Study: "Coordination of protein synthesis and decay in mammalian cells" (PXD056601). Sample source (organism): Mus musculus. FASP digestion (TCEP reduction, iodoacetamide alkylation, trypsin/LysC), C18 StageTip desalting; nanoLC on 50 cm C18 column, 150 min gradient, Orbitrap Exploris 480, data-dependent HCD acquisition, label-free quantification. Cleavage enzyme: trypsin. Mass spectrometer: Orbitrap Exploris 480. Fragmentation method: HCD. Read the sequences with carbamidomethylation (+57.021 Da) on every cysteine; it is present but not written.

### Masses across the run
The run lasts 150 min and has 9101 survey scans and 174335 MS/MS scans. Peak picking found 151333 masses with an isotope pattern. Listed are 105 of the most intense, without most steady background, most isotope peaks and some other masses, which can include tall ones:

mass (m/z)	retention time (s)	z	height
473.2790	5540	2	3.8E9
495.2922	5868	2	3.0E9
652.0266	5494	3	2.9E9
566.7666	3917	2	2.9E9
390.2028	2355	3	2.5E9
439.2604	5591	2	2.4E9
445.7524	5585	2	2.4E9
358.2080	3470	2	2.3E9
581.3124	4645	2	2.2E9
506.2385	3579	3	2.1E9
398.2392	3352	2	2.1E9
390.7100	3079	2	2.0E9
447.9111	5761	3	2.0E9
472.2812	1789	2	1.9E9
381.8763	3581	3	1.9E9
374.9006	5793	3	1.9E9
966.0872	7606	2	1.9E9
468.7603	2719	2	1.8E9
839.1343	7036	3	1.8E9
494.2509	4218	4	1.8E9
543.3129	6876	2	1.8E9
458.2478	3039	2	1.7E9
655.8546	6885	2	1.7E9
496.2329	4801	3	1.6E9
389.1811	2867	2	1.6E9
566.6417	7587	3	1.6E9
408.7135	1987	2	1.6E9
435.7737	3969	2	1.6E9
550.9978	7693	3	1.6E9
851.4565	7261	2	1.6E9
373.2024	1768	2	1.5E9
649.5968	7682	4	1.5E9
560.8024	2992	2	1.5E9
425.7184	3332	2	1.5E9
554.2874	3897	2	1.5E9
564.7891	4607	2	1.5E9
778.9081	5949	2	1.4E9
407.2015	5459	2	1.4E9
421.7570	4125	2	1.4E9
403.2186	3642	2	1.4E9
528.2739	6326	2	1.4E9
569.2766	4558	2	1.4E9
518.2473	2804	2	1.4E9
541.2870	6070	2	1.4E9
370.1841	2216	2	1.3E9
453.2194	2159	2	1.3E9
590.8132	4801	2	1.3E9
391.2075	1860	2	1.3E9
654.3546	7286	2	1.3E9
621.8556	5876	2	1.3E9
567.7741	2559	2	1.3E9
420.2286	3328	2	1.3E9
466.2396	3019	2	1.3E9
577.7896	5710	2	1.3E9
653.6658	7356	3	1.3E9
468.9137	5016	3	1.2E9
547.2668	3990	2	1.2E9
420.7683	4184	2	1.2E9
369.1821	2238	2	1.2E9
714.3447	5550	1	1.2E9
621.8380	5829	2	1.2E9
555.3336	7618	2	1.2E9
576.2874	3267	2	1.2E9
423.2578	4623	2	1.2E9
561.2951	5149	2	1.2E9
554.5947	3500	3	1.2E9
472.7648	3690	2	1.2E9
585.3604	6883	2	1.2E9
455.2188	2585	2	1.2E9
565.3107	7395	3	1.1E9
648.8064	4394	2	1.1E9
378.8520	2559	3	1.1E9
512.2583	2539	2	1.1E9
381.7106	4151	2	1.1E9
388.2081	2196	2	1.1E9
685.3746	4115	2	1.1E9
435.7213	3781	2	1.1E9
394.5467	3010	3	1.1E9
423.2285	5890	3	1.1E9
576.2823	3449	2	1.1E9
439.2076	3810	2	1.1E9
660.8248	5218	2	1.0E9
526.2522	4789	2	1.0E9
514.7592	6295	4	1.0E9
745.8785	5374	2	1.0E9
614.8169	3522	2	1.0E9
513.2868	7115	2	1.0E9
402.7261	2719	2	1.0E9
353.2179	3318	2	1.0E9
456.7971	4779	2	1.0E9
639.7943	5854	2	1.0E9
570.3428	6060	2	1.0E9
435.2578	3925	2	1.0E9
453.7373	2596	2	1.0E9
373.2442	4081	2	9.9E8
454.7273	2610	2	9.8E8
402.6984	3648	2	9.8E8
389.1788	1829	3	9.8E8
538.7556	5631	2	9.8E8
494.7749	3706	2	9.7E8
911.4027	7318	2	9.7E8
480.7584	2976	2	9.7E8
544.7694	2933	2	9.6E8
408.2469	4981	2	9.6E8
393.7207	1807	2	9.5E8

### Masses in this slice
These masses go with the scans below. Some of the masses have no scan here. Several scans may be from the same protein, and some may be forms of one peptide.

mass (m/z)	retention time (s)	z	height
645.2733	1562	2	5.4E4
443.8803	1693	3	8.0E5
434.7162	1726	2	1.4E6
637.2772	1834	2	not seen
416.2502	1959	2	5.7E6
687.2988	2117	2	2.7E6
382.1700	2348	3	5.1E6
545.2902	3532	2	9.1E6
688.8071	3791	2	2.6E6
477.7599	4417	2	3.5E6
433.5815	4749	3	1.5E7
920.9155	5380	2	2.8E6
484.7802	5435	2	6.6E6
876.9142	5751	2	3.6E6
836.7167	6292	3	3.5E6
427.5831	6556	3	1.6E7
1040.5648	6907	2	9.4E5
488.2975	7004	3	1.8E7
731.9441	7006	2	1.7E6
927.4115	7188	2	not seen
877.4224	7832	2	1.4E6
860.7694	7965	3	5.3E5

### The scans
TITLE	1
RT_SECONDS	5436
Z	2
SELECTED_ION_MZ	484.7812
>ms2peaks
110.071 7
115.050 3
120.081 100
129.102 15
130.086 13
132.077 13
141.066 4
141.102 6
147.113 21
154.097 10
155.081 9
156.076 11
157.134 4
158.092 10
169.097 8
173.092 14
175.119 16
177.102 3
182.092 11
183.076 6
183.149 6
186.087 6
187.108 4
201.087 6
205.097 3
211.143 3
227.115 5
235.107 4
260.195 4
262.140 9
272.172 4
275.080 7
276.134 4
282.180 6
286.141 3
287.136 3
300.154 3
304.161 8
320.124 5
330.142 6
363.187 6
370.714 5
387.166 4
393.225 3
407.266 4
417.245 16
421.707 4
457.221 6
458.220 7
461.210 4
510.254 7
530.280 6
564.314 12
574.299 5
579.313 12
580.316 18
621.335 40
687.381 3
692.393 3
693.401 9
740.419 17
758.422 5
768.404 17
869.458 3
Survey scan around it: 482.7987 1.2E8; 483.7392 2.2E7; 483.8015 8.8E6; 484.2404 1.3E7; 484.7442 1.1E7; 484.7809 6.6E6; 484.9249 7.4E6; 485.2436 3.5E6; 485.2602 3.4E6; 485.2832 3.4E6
Matched peaks:
| m/z | ion |
|---|---|
| 156.076 | y1 |
| 227.115 | y2 |
| 461.210 | y4 |
| 574.299 | y5 |
| 687.381 | y6 |
| 758.422 | y7 |
| 211.143 | b2 |
| 282.180 | b3 |
| 183.149 | a2 |
| 110.071 | immonium H |
Suggested sequence: IPAIIYAAH
Confidence in the match: fairly confident
Source protein: Sigma intracellular receptor 2 (Tmem97, Q8VD00)

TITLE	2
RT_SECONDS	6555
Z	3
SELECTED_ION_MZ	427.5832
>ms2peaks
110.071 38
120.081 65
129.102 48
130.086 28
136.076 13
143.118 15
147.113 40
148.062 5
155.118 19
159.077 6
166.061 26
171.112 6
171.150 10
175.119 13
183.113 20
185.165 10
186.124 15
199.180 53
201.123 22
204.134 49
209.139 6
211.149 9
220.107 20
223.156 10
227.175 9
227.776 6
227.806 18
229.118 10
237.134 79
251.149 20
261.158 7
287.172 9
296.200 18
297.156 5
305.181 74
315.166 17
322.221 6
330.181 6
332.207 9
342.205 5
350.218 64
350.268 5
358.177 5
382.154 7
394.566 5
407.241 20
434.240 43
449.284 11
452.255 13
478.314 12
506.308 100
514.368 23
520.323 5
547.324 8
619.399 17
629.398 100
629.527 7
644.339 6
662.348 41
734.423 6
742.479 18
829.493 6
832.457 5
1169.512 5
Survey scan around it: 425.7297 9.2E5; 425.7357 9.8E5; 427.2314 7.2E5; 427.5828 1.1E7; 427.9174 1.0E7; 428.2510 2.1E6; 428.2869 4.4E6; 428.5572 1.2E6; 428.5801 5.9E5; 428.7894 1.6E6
Matched peaks:
| m/z | ion |
|---|---|
| 147.113 | y1 |
| 204.134 | y2 |
| 287.172 | y3 |
| 434.240 | y4 |
| 547.324 | y5 |
| 662.348 | y6 |
| 832.457 | y8 |
| 237.134 | b2 |
| 350.218 | b3 |
| 449.284 | b4 |
| 506.308 | b5 |
| 734.423 | b7 |
| 129.102 | y1-18 |
| 130.086 | y1-17 |
| 186.124 | y2-18 |
| 644.339 | y6-18 |
| 332.207 | b3-18 |
| 829.493 | b8-18 |
| 209.139 | a2 |
| 322.221 | a3 |
| 478.314 | a5 |
| 143.118 | internal GI-28 |
| 171.112 | internal GI |
| 201.123 | internal ID-28 |
| 223.156 | internal HL-28 |
| 229.118 | internal ID |
| 251.149 | internal HL |
| 261.158 | internal IF |
| 342.205 | internal IDI |
| 407.241 | internal HLVG |
| 110.071 | immonium H |
| 120.081 | immonium F |
Suggested sequence: VHLVGIDIFT[-18.0106]GK
Confidence in the match: doubtful
Other possibilities: VHLVGID[-18.0106]IFTGK (doubtful)
The site of the modification is ambiguous.
Source protein: Eukaryotic translation initiation factor 5A-1 (Eif5a, P63242) (or a close relative), if the peptide is right

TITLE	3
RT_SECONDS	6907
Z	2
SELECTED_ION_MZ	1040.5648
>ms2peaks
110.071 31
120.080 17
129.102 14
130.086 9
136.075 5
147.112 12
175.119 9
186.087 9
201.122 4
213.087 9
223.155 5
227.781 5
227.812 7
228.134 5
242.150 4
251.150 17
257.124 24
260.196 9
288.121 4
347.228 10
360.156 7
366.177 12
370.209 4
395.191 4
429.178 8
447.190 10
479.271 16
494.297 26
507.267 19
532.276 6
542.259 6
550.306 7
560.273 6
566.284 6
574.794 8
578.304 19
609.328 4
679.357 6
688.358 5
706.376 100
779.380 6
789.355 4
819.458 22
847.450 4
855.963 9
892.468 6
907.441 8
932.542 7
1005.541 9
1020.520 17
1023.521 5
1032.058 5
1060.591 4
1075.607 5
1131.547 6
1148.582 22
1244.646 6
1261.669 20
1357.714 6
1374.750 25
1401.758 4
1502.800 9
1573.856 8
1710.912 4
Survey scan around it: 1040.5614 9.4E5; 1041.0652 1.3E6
Matched peaks:
| m/z | ion |
|---|---|
| 147.112 | y1 |
| 260.196 | y2 |
| 347.228 | y3 |
| 494.297 | y4 |
| 609.328 | y5 |
| 706.376 | y6 |
| 819.458 | y7 |
| 932.542 | y8 |
| 1060.591 | y9 |
| 1401.758 | y12 |
| 1573.856 | y14 |
| 1710.912 | y15 |
| 855.963 | y15^2 |
| 186.087 | b2 |
| 257.124 | b3 |
| 370.209 | b4 |
| 507.267 | b5 |
| 578.304 | b6 |
| 679.357 | b7 |
| 907.441 | b9 |
| 1020.520 | b10 |
| 1148.582 | b11 |
| 574.794 | b11^2 |
| 1261.669 | b12 |
| 1374.750 | b13 |
| 129.102 | y1-18 |
| 130.086 | y1-17 |
| 688.358 | y6-18 |
| 847.450 | y15-17^2 |
| 1131.547 | b11-17 |
| 566.284 | b11-17^2 |
| 1244.646 | b12-17 |
| 1357.714 | b13-17 |
| 479.271 | a5 |
| 550.306 | a6 |
| 1032.058 | precursor-17^2 |
| 201.122 | internal SL |
| 213.087 | internal PD |
| 223.155 | internal LH-28 |
| 228.134 | internal NL |
| 242.150 | internal LQ |
| 251.150 | internal LH |
| 360.156 | internal PDF |
| 447.190 | internal PDFS |
| 560.273 | internal PDFSL |
| 110.071 | immonium H |
| 120.080 | immonium F |
Suggested sequence: ANALHATNNLQIIPDFSLK
Confidence in the match: confident
Source protein: Rabankyrin-5 (Ankfy1, Q810B6)

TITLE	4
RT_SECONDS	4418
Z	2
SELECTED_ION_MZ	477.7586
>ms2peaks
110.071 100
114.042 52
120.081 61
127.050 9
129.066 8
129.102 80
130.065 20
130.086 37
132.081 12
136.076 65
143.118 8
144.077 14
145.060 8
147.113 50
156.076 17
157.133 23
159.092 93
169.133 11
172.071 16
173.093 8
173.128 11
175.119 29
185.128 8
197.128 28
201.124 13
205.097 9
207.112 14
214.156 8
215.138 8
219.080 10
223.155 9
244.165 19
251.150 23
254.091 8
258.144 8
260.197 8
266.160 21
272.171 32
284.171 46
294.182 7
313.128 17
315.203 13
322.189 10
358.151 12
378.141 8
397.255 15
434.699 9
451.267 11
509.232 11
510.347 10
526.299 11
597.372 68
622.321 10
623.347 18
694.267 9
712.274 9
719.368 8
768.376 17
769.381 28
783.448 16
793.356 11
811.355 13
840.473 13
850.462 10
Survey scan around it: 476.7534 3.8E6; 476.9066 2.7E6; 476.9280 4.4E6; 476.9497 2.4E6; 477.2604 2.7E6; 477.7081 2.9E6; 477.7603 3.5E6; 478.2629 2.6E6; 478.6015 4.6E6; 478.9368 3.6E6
Matched peaks:
| m/z | ion |
|---|---|
| 147.113 | y1 |
| 284.171 | y2 |
| 397.255 | y3 |
| 597.372 | y5 |
| 783.448 | y6 |
| 840.473 | y7 |
| 172.071 | b2 |
| 358.151 | b3 |
| 129.102 | y1-18 |
| 130.086 | y1-17 |
| 266.160 | y2-18 |
| 144.077 | a2 |
| 451.267 | internal SLLH |
| 110.071 | immonium H |
| 159.092 | immonium W |
Suggested sequence: NGWSLLHK
Confidence in the match: confident
Source protein: Rabankyrin-5 (Ankfy1, Q810B6)

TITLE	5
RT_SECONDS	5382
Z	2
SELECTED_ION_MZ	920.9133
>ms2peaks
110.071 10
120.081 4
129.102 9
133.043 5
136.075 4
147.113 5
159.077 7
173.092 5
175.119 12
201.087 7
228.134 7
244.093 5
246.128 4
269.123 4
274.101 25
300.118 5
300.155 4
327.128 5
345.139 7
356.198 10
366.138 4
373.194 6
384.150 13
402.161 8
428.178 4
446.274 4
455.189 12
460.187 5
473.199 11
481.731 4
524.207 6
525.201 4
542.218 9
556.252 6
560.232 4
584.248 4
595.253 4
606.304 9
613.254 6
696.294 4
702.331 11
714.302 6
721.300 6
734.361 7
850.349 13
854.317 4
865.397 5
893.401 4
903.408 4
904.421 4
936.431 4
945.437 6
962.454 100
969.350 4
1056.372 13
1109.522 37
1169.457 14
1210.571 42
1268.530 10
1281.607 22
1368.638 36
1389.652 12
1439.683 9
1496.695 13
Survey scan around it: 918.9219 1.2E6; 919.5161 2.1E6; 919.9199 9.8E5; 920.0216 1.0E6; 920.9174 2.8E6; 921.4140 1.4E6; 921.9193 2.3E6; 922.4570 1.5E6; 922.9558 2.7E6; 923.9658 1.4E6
Matched peaks:
| m/z | ion |
|---|---|
| 175.119 | y1 |
| 446.274 | y4 |
| 606.304 | y5 |
| 734.361 | y6 |
| 865.397 | y7 |
| 962.454 | y8 |
| 1109.522 | y9 |
| 1210.571 | y10 |
| 1281.607 | y11 |
| 1368.638 | y12 |
| 1439.683 | y13 |
| 1496.695 | y14 |
| 159.077 | b2 |
| 274.101 | b3 |
| 345.139 | b4 |
| 402.161 | b5 |
| 473.199 | b6 |
| 560.232 | b7 |
| 327.128 | b4-18 |
| 384.150 | b5-18 |
| 455.189 | b6-18 |
| 542.218 | b7-18 |
| 613.254 | b8-18 |
| 714.302 | b9-18 |
| 173.092 | internal AT |
| 244.093 | internal GDA |
| 120.081 | immonium F |
| 133.043 | immonium C(cam) |
Suggested sequence: TGDAGASATFPMQCSALR
Confidence in the match: confident
Source protein: Eukaryotic translation initiation factor 5A-1 (Eif5a, P63242)

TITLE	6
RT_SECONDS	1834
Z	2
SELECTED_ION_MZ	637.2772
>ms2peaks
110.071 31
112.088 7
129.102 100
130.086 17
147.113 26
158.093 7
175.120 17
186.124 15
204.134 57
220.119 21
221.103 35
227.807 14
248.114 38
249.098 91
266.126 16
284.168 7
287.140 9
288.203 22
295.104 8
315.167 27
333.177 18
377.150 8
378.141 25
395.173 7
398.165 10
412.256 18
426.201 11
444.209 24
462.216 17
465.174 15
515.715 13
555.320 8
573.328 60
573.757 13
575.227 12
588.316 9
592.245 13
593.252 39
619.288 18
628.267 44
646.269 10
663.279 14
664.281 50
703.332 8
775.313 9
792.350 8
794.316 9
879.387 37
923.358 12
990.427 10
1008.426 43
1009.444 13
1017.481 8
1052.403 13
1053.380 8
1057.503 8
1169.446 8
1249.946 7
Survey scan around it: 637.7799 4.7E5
Matched peaks:
| m/z | ion |
|---|---|
| 147.113 | y1 |
| 204.134 | y2 |
| 333.177 | y3 |
| 462.216 | y4 |
| 593.252 | y5 |
| 792.350 | y7 |
| 879.387 | y8 |
| 1008.426 | y9 |
| 266.126 | b2 |
| 395.173 | b3 |
| 129.102 | y1-18 |
| 130.086 | y1-17 |
| 186.124 | y2-18 |
| 315.167 | y3-18 |
| 444.209 | y4-18 |
| 990.427 | y9-18 |
| 248.114 | b2-18 |
| 249.098 | b2-17 |
| 377.150 | b3-18 |
| 378.141 | b3-17 |
| 465.174 | b4-17 |
| 592.245 | b5-18 |
| 663.279 | b6-18 |
| 664.281 | b6-17 |
| 794.316 | b7-18 |
| 398.165 | b7-17^2 |
| 923.358 | b8-18 |
| 1052.403 | b9-18 |
| 1053.380 | b9-17 |
| 628.267 | precursor-18^2 |
| 110.071 | immonium H |
Suggested sequence: QHESQAMEEGK
Confidence in the match: confident
Source protein: Peptidyl-prolyl cis-trans isomerase FKBP5 (Fkbp5, Q64378)

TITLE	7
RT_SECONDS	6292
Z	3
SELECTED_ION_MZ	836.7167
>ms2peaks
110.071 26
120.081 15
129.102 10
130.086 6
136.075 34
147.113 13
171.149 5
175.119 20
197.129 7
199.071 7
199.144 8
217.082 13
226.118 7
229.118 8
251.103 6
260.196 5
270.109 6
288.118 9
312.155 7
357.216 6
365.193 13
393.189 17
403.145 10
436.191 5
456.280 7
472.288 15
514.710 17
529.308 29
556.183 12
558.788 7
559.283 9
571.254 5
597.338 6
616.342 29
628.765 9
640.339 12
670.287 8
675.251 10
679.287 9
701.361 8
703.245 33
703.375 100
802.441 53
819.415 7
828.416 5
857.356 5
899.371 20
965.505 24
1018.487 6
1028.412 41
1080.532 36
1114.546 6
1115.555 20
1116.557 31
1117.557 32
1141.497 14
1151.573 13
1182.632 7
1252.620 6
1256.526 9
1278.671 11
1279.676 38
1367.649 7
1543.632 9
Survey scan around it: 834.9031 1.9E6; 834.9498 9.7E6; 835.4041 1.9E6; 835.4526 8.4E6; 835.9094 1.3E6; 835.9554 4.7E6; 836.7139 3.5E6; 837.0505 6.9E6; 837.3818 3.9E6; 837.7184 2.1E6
Matched peaks:
| m/z | ion |
|---|---|
| 175.119 | y1 |
| 472.288 | y4 |
| 529.308 | y5 |
| 616.342 | y6 |
| 703.375 | y7 |
| 802.441 | y8 |
| 965.505 | y9 |
| 1080.532 | y10 |
| 1151.573 | y11 |
| 1252.620 | y12 |
| 1367.649 | y13 |
| 556.183 | b4 |
| 703.245 | b5 |
| 899.371 | b7 |
| 1028.412 | b8 |
| 514.710 | b8^2 |
| 1141.497 | b9 |
| 571.254 | b9^2 |
| 1256.526 | b10 |
| 628.765 | b10^2 |
| 679.287 | b11^2 |
| 1543.632 | b13 |
| 670.287 | b11-18^2 |
| 675.251 | a5 |
| 197.129 | internal PV |
| 199.071 | internal DT-18 |
| 217.082 | internal DT |
| 229.118 | internal VE |
| 270.109 | internal DTA-18 |
| 288.118 | internal DTA |
| 403.145 | internal DTAD |
| 110.071 | immonium H |
| 120.081 | immonium F |
| 136.075 | immonium Y |
Suggested sequence: CEEHFPVEIDTADYVSSGPSIR
Confidence in the match: confident
Source protein: Small ribosomal subunit protein mS35 (Mrps35, Q8BJZ4)

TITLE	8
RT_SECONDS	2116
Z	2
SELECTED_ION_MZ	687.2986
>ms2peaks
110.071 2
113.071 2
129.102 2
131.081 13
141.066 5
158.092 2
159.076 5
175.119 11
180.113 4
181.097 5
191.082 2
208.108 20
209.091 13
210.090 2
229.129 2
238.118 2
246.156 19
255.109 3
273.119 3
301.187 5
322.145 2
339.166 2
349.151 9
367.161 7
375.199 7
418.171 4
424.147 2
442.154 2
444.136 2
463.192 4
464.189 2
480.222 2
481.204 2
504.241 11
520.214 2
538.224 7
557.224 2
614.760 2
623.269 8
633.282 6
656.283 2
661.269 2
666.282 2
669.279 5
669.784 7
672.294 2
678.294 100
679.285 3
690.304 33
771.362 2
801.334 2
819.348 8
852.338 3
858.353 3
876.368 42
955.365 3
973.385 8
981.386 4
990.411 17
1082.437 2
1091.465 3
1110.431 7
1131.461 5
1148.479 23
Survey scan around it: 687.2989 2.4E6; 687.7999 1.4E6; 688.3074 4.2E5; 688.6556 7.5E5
Matched peaks:
| m/z | ion |
|---|---|
| 175.119 | y1 |
| 246.156 | y2 |
| 375.199 | y3 |
| 504.241 | y4 |
| 633.282 | y5 |
| 690.304 | y6 |
| 819.348 | y7 |
| 876.368 | y8 |
| 990.411 | y9 |
| 1091.465 | y10 |
| 1148.479 | y11 |
| 623.269 | y12^2 |
| 158.092 | y1-17 |
| 229.129 | y2-17 |
| 672.294 | y6-18 |
| 801.334 | y7-18 |
| 858.353 | y8-18 |
| 973.385 | y9-17 |
| 1131.461 | y11-17 |
| 614.760 | y12-17^2 |
| 208.108 | b2-18 |
| 209.091 | b2-17 |
| 367.161 | b4-17 |
| 480.222 | b5-18 |
| 481.204 | b5-17 |
| 538.224 | b6-17 |
| 666.282 | b7-18 |
| 981.386 | b10-18 |
| 1110.431 | b11-18 |
| 678.294 | precursor-18^2 |
| 131.081 | internal GT-28 |
| 141.066 | internal GT-18 |
| 159.076 | internal GT |
| 255.109 | internal GTN-18 |
| 273.119 | internal GTN |
Suggested sequence: QPGTNGEGEEEAR
Confidence in the match: confident
Source protein: Rabankyrin-5 (Ankfy1, Q810B6)

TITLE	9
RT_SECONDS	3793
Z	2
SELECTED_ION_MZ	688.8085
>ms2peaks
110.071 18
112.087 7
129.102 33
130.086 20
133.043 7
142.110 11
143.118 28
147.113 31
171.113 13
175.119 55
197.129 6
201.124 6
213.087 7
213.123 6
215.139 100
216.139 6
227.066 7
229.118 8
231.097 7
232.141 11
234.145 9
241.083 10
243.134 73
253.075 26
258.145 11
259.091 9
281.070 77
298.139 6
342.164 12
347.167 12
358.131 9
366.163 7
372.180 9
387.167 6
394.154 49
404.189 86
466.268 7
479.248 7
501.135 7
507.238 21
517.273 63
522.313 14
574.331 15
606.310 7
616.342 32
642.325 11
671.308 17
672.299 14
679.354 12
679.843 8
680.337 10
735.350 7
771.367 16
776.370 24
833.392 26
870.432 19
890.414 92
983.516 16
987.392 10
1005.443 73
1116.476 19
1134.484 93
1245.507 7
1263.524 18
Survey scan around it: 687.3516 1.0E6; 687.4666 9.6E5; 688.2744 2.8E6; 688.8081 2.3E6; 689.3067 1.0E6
Matched peaks:
| m/z | ion |
|---|---|
| 175.119 | y1 |
| 347.167 | y3 |
| 404.189 | y4 |
| 517.273 | y5 |
| 616.342 | y6 |
| 776.370 | y7 |
| 833.392 | y8 |
| 890.414 | y9 |
| 1005.443 | y10 |
| 1134.484 | y11 |
| 1263.524 | y12 |
| 243.134 | b2 |
| 372.180 | b3 |
| 1116.476 | y11-18 |
| 1245.507 | y12-18 |
| 215.139 | a2 |
| 143.118 | internal IG-28 |
| 171.113 | internal IG |
| 231.097 | internal EE-28 |
| 241.083 | internal EE-18 |
| 259.091 | internal EE |
| 112.087 | immonium R-17 |
| 133.043 | immonium C(cam) |
Suggested sequence: LEEDGGCVIGGDR
Confidence in the match: confident
Source protein: Deubiquitinating protein VCPIP1 (Vcpip1, Q8CDG3)

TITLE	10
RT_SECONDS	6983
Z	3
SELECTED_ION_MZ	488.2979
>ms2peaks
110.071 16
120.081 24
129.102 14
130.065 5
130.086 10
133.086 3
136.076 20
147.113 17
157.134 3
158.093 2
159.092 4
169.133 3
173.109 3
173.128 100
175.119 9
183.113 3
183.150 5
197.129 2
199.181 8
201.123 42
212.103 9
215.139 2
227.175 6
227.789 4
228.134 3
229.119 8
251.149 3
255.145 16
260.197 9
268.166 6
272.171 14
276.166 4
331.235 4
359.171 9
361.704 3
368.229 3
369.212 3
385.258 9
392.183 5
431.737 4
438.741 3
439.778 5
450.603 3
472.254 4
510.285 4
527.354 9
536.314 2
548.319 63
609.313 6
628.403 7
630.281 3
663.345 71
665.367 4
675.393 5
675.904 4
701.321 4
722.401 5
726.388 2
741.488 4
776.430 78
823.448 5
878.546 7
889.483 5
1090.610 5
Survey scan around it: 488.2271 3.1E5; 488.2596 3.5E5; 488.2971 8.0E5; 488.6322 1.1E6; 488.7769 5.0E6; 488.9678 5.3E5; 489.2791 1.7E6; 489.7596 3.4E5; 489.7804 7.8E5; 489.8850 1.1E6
Matched peaks:
| m/z | ion |
|---|---|
| 147.113 | y1 |
| 260.197 | y2 |
| 331.235 | y3 |
| 527.354 | y5 |
| 628.403 | y6 |
| 741.488 | y7 |
| 878.546 | y8 |
| 439.778 | y8^2 |
| 675.393 | y12^2 |
| 450.603 | y12^3 |
| 472.254 | b4 |
| 722.401 | b6 |
| 361.704 | b6^2 |
| 129.102 | y1-18 |
| 130.086 | y1-17 |
| 183.150 | a2 |
| 110.071 | immonium H |
| 120.081 | immonium F |
Suggested sequence: IPNFLHLTPVAIK
Confidence in the match: confident
Source protein: Small ribosomal subunit protein mS35 (Mrps35, Q8BJZ4)

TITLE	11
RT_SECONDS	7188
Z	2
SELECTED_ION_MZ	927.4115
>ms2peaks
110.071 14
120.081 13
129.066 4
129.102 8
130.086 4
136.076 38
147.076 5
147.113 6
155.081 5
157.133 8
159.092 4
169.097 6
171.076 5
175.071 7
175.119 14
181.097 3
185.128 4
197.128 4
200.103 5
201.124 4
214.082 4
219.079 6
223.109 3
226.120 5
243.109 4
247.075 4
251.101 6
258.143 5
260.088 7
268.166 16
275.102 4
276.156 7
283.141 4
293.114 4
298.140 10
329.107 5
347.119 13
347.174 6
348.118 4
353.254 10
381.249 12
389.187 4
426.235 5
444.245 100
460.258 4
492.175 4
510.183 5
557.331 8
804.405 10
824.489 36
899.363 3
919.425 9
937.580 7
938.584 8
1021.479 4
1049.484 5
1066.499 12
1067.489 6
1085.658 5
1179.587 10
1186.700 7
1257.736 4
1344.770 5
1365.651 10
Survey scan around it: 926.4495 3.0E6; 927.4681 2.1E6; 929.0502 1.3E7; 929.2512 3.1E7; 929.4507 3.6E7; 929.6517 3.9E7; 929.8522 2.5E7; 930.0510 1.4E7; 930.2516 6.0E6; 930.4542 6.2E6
Matched peaks:
| m/z | ion |
|---|---|
| 175.119 | y1 |
| 804.405 | y7 |
| 919.425 | y8 |
| 1066.499 | y9 |
| 1179.587 | y10 |
| 1365.651 | y12 |
| 247.075 | b2 |
| 1049.484 | y9-17 |
| 219.079 | a2 |
| 120.081 | immonium F |
Suggested sequence: DMNQGELFDCALLGDR
Confidence in the match: confident
Source protein: Deubiquitinating protein VCPIP1 (Vcpip1, Q8CDG3)
Further peaks fit a co-eluting peptide: SSGDYSATFLPGLIPAEK [z=2] - y1 147.113, b2 175.071, y2 276.156, b4 347.119, y4 444.245, b5 510.183, y5 557.331, y8 824.489, y9 937.580

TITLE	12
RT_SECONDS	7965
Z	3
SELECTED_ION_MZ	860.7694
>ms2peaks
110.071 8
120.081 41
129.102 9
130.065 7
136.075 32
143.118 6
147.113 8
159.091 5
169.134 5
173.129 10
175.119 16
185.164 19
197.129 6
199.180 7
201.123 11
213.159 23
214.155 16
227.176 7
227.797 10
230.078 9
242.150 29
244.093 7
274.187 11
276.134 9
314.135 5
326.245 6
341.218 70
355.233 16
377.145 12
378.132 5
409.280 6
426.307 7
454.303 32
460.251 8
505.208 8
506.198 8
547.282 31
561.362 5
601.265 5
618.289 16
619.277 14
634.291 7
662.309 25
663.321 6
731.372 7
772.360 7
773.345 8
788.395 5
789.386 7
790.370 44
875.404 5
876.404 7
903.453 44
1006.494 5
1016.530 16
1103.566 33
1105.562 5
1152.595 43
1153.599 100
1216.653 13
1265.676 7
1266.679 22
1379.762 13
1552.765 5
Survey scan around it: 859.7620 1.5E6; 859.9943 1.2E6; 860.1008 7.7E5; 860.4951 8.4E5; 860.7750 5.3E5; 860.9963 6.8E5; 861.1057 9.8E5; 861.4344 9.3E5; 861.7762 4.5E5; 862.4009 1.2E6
Matched peaks:
| m/z | ion |
|---|---|
| 175.119 | y1 |
| 274.187 | y2 |
| 460.251 | y4 |
| 547.282 | y5 |
| 662.309 | y6 |
| 790.370 | y7 |
| 903.453 | y8 |
| 1016.530 | y9 |
| 1103.566 | y10 |
| 1216.653 | y11 |
| 230.078 | b2 |
| 377.145 | b3 |
| 505.208 | b4 |
| 618.289 | b5 |
| 731.372 | b6 |
| 788.395 | b7 |
| 772.360 | y7-18 |
| 773.345 | y7-17 |
| 601.265 | b5-17 |
| 355.233 | internal QLI |
| 120.081 | immonium F |
| 136.075 | immonium Y |
Suggested sequence: NDFQLIGIQDGYLSLLQDSGEVR
Confidence in the match: confident
Source protein: Eukaryotic translation initiation factor 5A-1 (Eif5a, P63242)
Further peaks fit a co-eluting peptide: VLQIIPESMFTSLLK [z=2] - y1 147.113, b2 213.159, b3 341.218, b4 454.303, y5 561.362, y10 1152.595, y11 1265.676

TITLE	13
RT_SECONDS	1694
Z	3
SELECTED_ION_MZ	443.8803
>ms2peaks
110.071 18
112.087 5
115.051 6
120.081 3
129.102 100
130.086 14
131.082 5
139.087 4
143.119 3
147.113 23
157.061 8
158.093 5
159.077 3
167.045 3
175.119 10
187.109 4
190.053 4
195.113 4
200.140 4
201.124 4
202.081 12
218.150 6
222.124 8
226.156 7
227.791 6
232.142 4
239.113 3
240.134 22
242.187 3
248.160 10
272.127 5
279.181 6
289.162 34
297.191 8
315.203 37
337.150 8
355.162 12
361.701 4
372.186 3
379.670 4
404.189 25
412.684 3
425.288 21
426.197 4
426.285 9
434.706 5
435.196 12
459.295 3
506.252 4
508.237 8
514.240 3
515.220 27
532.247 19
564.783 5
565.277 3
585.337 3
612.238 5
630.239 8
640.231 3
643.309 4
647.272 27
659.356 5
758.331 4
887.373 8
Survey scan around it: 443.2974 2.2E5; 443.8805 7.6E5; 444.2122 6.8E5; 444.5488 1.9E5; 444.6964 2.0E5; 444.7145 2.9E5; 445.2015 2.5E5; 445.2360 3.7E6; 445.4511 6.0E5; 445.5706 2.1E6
Matched peaks:
| m/z | ion |
|---|---|
| 147.113 | y1 |
| 248.160 | y2 |
| 506.252 | y4 |
| 643.309 | y5 |
| 758.331 | y6 |
| 379.670 | y6^2 |
| 887.373 | y7 |
| 508.237 | y8^2 |
| 564.783 | y9^2 |
| 202.081 | b2 |
| 129.102 | y1-18 |
| 130.086 | y1-17 |
| 404.189 | b7-17^2 |
| 110.071 | immonium H |
Suggested sequence: SNLKEDHEETK
Confidence in the match: confident
Source protein: Sodium-dependent phosphate transporter 1 (Slc20a1, Q61609)

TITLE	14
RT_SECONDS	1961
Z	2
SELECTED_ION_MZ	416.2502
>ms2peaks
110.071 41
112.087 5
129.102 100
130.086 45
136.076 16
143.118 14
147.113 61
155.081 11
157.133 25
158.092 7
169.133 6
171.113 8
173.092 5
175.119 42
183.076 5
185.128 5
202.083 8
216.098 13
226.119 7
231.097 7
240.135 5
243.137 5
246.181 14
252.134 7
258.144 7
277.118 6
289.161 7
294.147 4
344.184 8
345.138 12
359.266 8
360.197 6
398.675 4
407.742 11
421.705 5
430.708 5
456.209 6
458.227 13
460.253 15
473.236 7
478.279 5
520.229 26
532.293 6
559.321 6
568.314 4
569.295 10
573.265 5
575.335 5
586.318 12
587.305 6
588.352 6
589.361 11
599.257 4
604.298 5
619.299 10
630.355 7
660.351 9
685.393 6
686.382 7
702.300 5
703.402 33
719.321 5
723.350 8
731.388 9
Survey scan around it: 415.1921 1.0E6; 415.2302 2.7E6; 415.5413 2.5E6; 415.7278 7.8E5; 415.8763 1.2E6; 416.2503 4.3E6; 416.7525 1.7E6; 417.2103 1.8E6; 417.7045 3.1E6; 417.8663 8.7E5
Matched peaks:
| m/z | ion |
|---|---|
| 147.113 | y1 |
| 246.181 | y2 |
| 359.266 | y3 |
| 589.361 | y5 |
| 703.402 | y6 |
| 473.236 | b4 |
| 586.318 | b5 |
| 685.393 | b6 |
| 129.102 | y1-18 |
| 130.086 | y1-17 |
| 686.382 | y6-17 |
| 226.119 | b2-17 |
| 456.209 | b4-17 |
| 568.314 | b5-18 |
| 569.295 | b5-17 |
| 407.742 | precursor-17^2 |
| 344.184 | internal TEL |
| 345.138 | internal NTE |
| 458.227 | internal NTEL |
Suggested sequence: KNTELVK
Confidence in the match: confident
Source protein: Deubiquitinating protein VCPIP1 (Vcpip1, Q8CDG3)

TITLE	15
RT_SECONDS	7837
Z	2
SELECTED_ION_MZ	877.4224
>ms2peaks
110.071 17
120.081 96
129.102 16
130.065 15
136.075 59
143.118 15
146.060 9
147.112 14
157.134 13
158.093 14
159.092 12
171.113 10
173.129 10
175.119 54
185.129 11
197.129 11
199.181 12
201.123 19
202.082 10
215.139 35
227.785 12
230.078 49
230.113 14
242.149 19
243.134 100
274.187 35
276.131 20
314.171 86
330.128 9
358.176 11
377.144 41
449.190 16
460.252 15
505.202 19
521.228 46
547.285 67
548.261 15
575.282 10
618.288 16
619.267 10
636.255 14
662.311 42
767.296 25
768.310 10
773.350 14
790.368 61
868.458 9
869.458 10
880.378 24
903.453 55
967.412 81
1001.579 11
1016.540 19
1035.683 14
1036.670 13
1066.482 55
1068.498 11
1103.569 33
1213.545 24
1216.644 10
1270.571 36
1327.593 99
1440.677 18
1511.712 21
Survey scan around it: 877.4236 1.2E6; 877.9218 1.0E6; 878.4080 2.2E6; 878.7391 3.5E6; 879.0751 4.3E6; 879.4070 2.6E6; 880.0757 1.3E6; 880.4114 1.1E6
Matched peaks:
| m/z | ion |
|---|---|
| 175.119 | y1 |
| 521.228 | y3 |
| 636.255 | y4 |
| 767.296 | y5 |
| 880.378 | y6 |
| 967.412 | y7 |
| 1066.482 | y8 |
| 1213.545 | y9 |
| 1270.571 | y10 |
| 1327.593 | y11 |
| 1440.677 | y12 |
| 1511.712 | y13 |
| 243.134 | b2 |
| 314.171 | b3 |
| 158.093 | y1-17 |
| 215.139 | a2 |
| 143.118 | internal LG-28 |
| 157.134 | internal AL-28 |
| 171.113 | internal LG |
| 173.129 | internal SL-28 |
| 185.129 | internal AL |
| 201.123 | internal SL |
| 242.149 | internal ALG |
| 120.081 | immonium F |
| 159.092 | immonium W |
Suggested sequence: IEALGGFVSLMDCWR
Confidence in the match: confident
Source protein: Protein phosphatase 1F (Ppm1f, Q8CGA0)

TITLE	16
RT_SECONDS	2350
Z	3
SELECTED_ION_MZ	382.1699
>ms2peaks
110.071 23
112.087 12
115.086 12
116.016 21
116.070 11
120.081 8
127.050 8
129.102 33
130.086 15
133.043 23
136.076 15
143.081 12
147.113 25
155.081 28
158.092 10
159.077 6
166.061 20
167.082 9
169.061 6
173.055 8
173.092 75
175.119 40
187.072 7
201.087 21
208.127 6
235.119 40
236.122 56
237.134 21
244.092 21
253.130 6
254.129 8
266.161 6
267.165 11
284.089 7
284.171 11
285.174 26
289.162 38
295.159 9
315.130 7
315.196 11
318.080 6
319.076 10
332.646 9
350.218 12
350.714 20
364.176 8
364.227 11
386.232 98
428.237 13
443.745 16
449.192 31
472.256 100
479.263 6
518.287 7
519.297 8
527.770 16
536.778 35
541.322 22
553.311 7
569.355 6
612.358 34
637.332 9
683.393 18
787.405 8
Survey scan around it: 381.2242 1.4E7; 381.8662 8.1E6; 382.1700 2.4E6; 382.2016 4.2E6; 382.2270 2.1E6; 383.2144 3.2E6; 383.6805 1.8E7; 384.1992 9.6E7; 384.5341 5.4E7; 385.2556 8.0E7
Matched peaks:
| m/z | ion |
|---|---|
| 175.119 | y1 |
| 289.162 | y3 |
| 449.192 | y4 |
| 237.134 | b2 |
| 350.218 | b3 |
| 479.263 | b4 |
| 158.092 | y1-17 |
| 110.071 | immonium H |
| 112.087 | immonium R-17 |
| 133.043 | immonium C(cam) |
Suggested sequence: VHLEGCCGGR
Confidence in the match: fairly confident
Source protein: Peptidyl-prolyl cis-trans isomerase FKBP5 (Fkbp5, Q64378)

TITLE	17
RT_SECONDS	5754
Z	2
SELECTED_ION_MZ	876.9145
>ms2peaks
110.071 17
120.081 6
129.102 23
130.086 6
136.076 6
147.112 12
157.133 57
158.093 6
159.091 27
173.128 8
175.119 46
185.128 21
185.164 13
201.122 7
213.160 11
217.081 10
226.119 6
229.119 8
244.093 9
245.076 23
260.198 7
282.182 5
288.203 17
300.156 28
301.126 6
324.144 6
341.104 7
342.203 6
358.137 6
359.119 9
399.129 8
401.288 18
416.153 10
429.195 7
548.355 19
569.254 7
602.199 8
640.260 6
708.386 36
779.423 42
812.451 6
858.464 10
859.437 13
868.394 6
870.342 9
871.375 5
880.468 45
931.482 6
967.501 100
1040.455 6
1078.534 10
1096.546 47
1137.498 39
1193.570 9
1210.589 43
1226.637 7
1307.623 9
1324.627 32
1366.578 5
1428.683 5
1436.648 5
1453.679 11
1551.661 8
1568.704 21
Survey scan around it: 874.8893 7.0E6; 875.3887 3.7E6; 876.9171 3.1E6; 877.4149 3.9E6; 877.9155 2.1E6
Matched peaks:
| m/z | ion |
|---|---|
| 175.119 | y1 |
| 288.203 | y2 |
| 401.288 | y3 |
| 548.355 | y4 |
| 708.386 | y5 |
| 779.423 | y6 |
| 880.468 | y7 |
| 967.501 | y8 |
| 1096.546 | y9 |
| 1210.589 | y10 |
| 1324.627 | y11 |
| 1453.679 | y12 |
| 1568.704 | y13 |
| 185.128 | b2 |
| 300.156 | b3 |
| 429.195 | b4 |
| 158.093 | y1-17 |
| 1078.534 | y9-18 |
| 1193.570 | y10-17 |
| 1436.648 | y12-17 |
| 1551.661 | y13-17 |
| 640.260 | b6-17 |
| 157.133 | a2 |
| 868.394 | precursor-17^2 |
| 201.122 | internal ID-28 |
| 217.081 | internal ES |
| 229.119 | internal ID |
| 244.093 | internal EN |
| 245.076 | internal DE |
| 358.137 | internal ENN |
| 359.119 | internal DEN |
| 120.081 | immonium F |
Suggested sequence: AIDENNESTACFLIR
Confidence in the match: confident
Source protein: a variant or close relative of Rabankyrin-5 (Ankfy1, Q810B6)

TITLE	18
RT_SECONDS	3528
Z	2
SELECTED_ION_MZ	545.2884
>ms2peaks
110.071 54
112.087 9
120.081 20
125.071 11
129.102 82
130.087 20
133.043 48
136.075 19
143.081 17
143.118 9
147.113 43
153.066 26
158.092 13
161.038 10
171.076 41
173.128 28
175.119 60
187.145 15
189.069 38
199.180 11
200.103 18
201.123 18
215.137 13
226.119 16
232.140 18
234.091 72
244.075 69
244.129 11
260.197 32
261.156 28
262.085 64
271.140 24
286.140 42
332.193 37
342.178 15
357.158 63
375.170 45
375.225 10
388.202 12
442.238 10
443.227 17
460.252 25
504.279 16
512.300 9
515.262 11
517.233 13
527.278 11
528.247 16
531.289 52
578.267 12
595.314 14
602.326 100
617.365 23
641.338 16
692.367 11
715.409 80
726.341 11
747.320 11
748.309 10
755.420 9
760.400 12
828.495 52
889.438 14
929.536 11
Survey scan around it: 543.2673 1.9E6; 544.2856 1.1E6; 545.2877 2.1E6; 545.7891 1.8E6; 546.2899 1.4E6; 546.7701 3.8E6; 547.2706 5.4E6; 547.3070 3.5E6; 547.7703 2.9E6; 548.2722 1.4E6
Matched peaks:
| m/z | ion |
|---|---|
| 147.113 | y1 |
| 261.156 | y2 |
| 332.193 | y3 |
| 460.252 | y4 |
| 531.289 | y5 |
| 602.326 | y6 |
| 715.409 | y7 |
| 828.495 | y8 |
| 929.536 | y9 |
| 262.085 | b2 |
| 375.170 | b3 |
| 129.102 | y1-18 |
| 130.087 | y1-17 |
| 244.129 | y2-17 |
| 442.238 | y4-18 |
| 443.227 | y4-17 |
| 244.075 | b2-18 |
| 357.158 | b3-18 |
| 133.043 | a1 |
| 234.091 | a2 |
| 143.081 | internal AA |
| 187.145 | internal TL-28 |
| 200.103 | internal AQ |
| 215.137 | internal TL |
| 271.140 | internal AAQ |
| 342.178 | internal AAQA |
Suggested sequence: CTLLAAQANK
Confidence in the match: confident
Source protein: Rabankyrin-5 (Ankfy1, Q810B6)

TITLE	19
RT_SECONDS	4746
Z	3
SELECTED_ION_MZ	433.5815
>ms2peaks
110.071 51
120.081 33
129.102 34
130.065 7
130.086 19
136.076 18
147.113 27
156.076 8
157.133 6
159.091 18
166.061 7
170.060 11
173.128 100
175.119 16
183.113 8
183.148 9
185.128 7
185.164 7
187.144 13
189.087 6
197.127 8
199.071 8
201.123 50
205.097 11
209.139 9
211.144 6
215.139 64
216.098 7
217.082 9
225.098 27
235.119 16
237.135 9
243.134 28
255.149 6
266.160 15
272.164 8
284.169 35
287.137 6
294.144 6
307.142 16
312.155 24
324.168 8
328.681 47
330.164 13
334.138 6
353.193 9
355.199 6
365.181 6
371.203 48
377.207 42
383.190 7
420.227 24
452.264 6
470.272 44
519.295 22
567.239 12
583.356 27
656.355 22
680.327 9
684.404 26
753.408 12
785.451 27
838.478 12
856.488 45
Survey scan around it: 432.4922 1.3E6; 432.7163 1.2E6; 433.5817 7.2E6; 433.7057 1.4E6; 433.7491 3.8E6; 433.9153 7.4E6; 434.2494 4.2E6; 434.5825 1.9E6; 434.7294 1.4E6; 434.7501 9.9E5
Matched peaks:
| m/z | ion |
|---|---|
| 147.113 | y1 |
| 284.169 | y2 |
| 371.203 | y3 |
| 470.272 | y4 |
| 583.356 | y5 |
| 684.404 | y6 |
| 785.451 | y7 |
| 856.488 | y8 |
| 243.134 | b2 |
| 330.164 | b3 |
| 129.102 | y1-18 |
| 130.086 | y1-17 |
| 266.160 | y2-18 |
| 353.193 | y3-18 |
| 452.264 | y4-18 |
| 838.478 | y8-18 |
| 312.155 | b3-18 |
| 215.139 | a2 |
| 157.133 | internal IA-28 |
| 173.128 | internal SI-28 |
| 183.113 | internal SI-18 |
| 185.128 | internal IA |
| 189.087 | internal ES-28 |
| 199.071 | internal ES-18 |
| 201.123 | internal SI |
| 217.082 | internal ES |
| 225.098 | internal SH |
| 324.168 | internal VSH |
| 110.071 | immonium H |
Suggested sequence: LESIATTLVSHK
Confidence in the match: confident
Source protein: Rabankyrin-5 (Ankfy1, Q810B6)

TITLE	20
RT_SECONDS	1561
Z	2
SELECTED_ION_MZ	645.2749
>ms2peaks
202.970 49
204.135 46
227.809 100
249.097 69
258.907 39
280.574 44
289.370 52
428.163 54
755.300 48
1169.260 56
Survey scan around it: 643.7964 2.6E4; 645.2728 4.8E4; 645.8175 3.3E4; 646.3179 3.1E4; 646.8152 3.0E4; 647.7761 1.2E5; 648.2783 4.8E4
Matched peaks:
| m/z | ion |
|---|---|
| 204.135 | y2 |
| 249.097 | b2-17 |
Suggested sequence: QHESQAM[+15.9949]EEGK
Confidence in the match: tentative
Source protein: Peptidyl-prolyl cis-trans isomerase FKBP5 (Fkbp5, Q64378), if the peptide is right

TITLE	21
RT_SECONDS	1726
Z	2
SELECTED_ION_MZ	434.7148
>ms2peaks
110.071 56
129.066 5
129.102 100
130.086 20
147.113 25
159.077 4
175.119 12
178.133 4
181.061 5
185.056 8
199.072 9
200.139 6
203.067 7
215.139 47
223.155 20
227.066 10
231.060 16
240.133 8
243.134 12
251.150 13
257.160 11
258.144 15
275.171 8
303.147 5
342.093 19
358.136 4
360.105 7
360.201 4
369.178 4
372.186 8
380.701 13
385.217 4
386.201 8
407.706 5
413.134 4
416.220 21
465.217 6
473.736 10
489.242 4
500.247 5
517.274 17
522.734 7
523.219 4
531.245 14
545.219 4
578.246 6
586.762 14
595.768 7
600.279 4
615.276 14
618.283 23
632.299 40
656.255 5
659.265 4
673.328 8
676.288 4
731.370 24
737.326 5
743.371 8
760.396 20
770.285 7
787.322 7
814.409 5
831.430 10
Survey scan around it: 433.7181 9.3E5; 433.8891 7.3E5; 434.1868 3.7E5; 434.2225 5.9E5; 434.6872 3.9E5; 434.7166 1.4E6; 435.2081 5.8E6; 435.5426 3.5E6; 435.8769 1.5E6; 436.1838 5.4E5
Matched peaks:
| m/z | ion |
|---|---|
| 175.119 | y1 |
| 360.201 | y3 |
| 489.242 | y4 |
| 618.283 | y5 |
| 731.370 | y6 |
| 251.150 | b2 |
| 600.279 | y5-18 |
| 223.155 | a2 |
| 110.071 | immonium H |
Suggested sequence: HLEEANR
Confidence in the match: confident
Source protein: Protein Hook homolog 2 (Hook2, Q7TMK6)

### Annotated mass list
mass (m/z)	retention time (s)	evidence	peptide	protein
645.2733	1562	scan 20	QHESQAM[+15.9949]EEGK (uncertain)	Fkbp5, if the peptide is right
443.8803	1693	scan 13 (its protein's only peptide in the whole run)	SNLKEDHEETK	Slc20a1 (rests on one peptide)
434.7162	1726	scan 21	HLEEANR	Hook2
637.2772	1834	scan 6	QHESQAMEEGK	Fkbp5
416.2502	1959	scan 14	KNTELVK	Vcpip1
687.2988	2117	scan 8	QPGTNGEGEEEAR	Ankfy1
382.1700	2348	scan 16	VHLEGCCGGR	Fkbp5
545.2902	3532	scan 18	CTLLAAQANK	Ankfy1
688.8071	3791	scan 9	LEEDGGCVIGGDR	Vcpip1
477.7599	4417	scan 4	NGWSLLHK	Ankfy1
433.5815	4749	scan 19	LESIATTLVSHK	Ankfy1
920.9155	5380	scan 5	TGDAGASATFPMQCSALR	Eif5a
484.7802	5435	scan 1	IPAIIYAAH	Tmem97
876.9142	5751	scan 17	AIDENNESTACFLIR	a variant or close relative of Ankfy1
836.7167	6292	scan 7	CEEHFPVEIDTADYVSSGPSIR	Mrps35
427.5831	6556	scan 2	VHLVGIDIFT[-18.0106]GK (only a guess)	Eif5a (or a close relative), if the peptide is right
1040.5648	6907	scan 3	ANALHATNNLQIIPDFSLK	Ankfy1
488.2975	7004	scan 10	IPNFLHLTPVAIK	Mrps35
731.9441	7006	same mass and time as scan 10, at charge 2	IPNFLHLTPVAIK	Mrps35
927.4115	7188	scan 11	DMNQGELFDCALLGDR	Vcpip1
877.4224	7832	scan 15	IEALGGFVSLMDCWR	Ppm1f
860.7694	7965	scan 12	NDFQLIGIQDGYLSLLQDSGEVR	Eif5a

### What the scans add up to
- Scans 3, 4, 8, 17, 18 and 19: 6 peptides of Rabankyrin-5 (Ankfy1, Q810B6) or of its close relatives.
- Scans 5 and 12: 2 peptides of Eukaryotic translation initiation factor 5A-1 (Eif5a, P63242). These scans cover residues 9-26 and 87-109 of its 154 residues. Scan 2 may belong here too.
- Scans 6 and 16: 2 peptides of Peptidyl-prolyl cis-trans isomerase FKBP5 (Fkbp5, Q64378). These scans cover residues 170-179 and 441-451 of its 456 residues. Scan 20 may belong here too.
- Scans 7 and 10: 2 peptides of Small ribosomal subunit protein mS35 (Mrps35, Q8BJZ4). These scans cover residues 105-117 and 140-161 of its 320 residues.
- Scans 9, 11 and 14: 3 peptides of Deubiquitinating protein VCPIP1 (Vcpip1, Q8CDG3). These scans cover residues 111-117, 150-165 and 390-402 of its 1220 residues.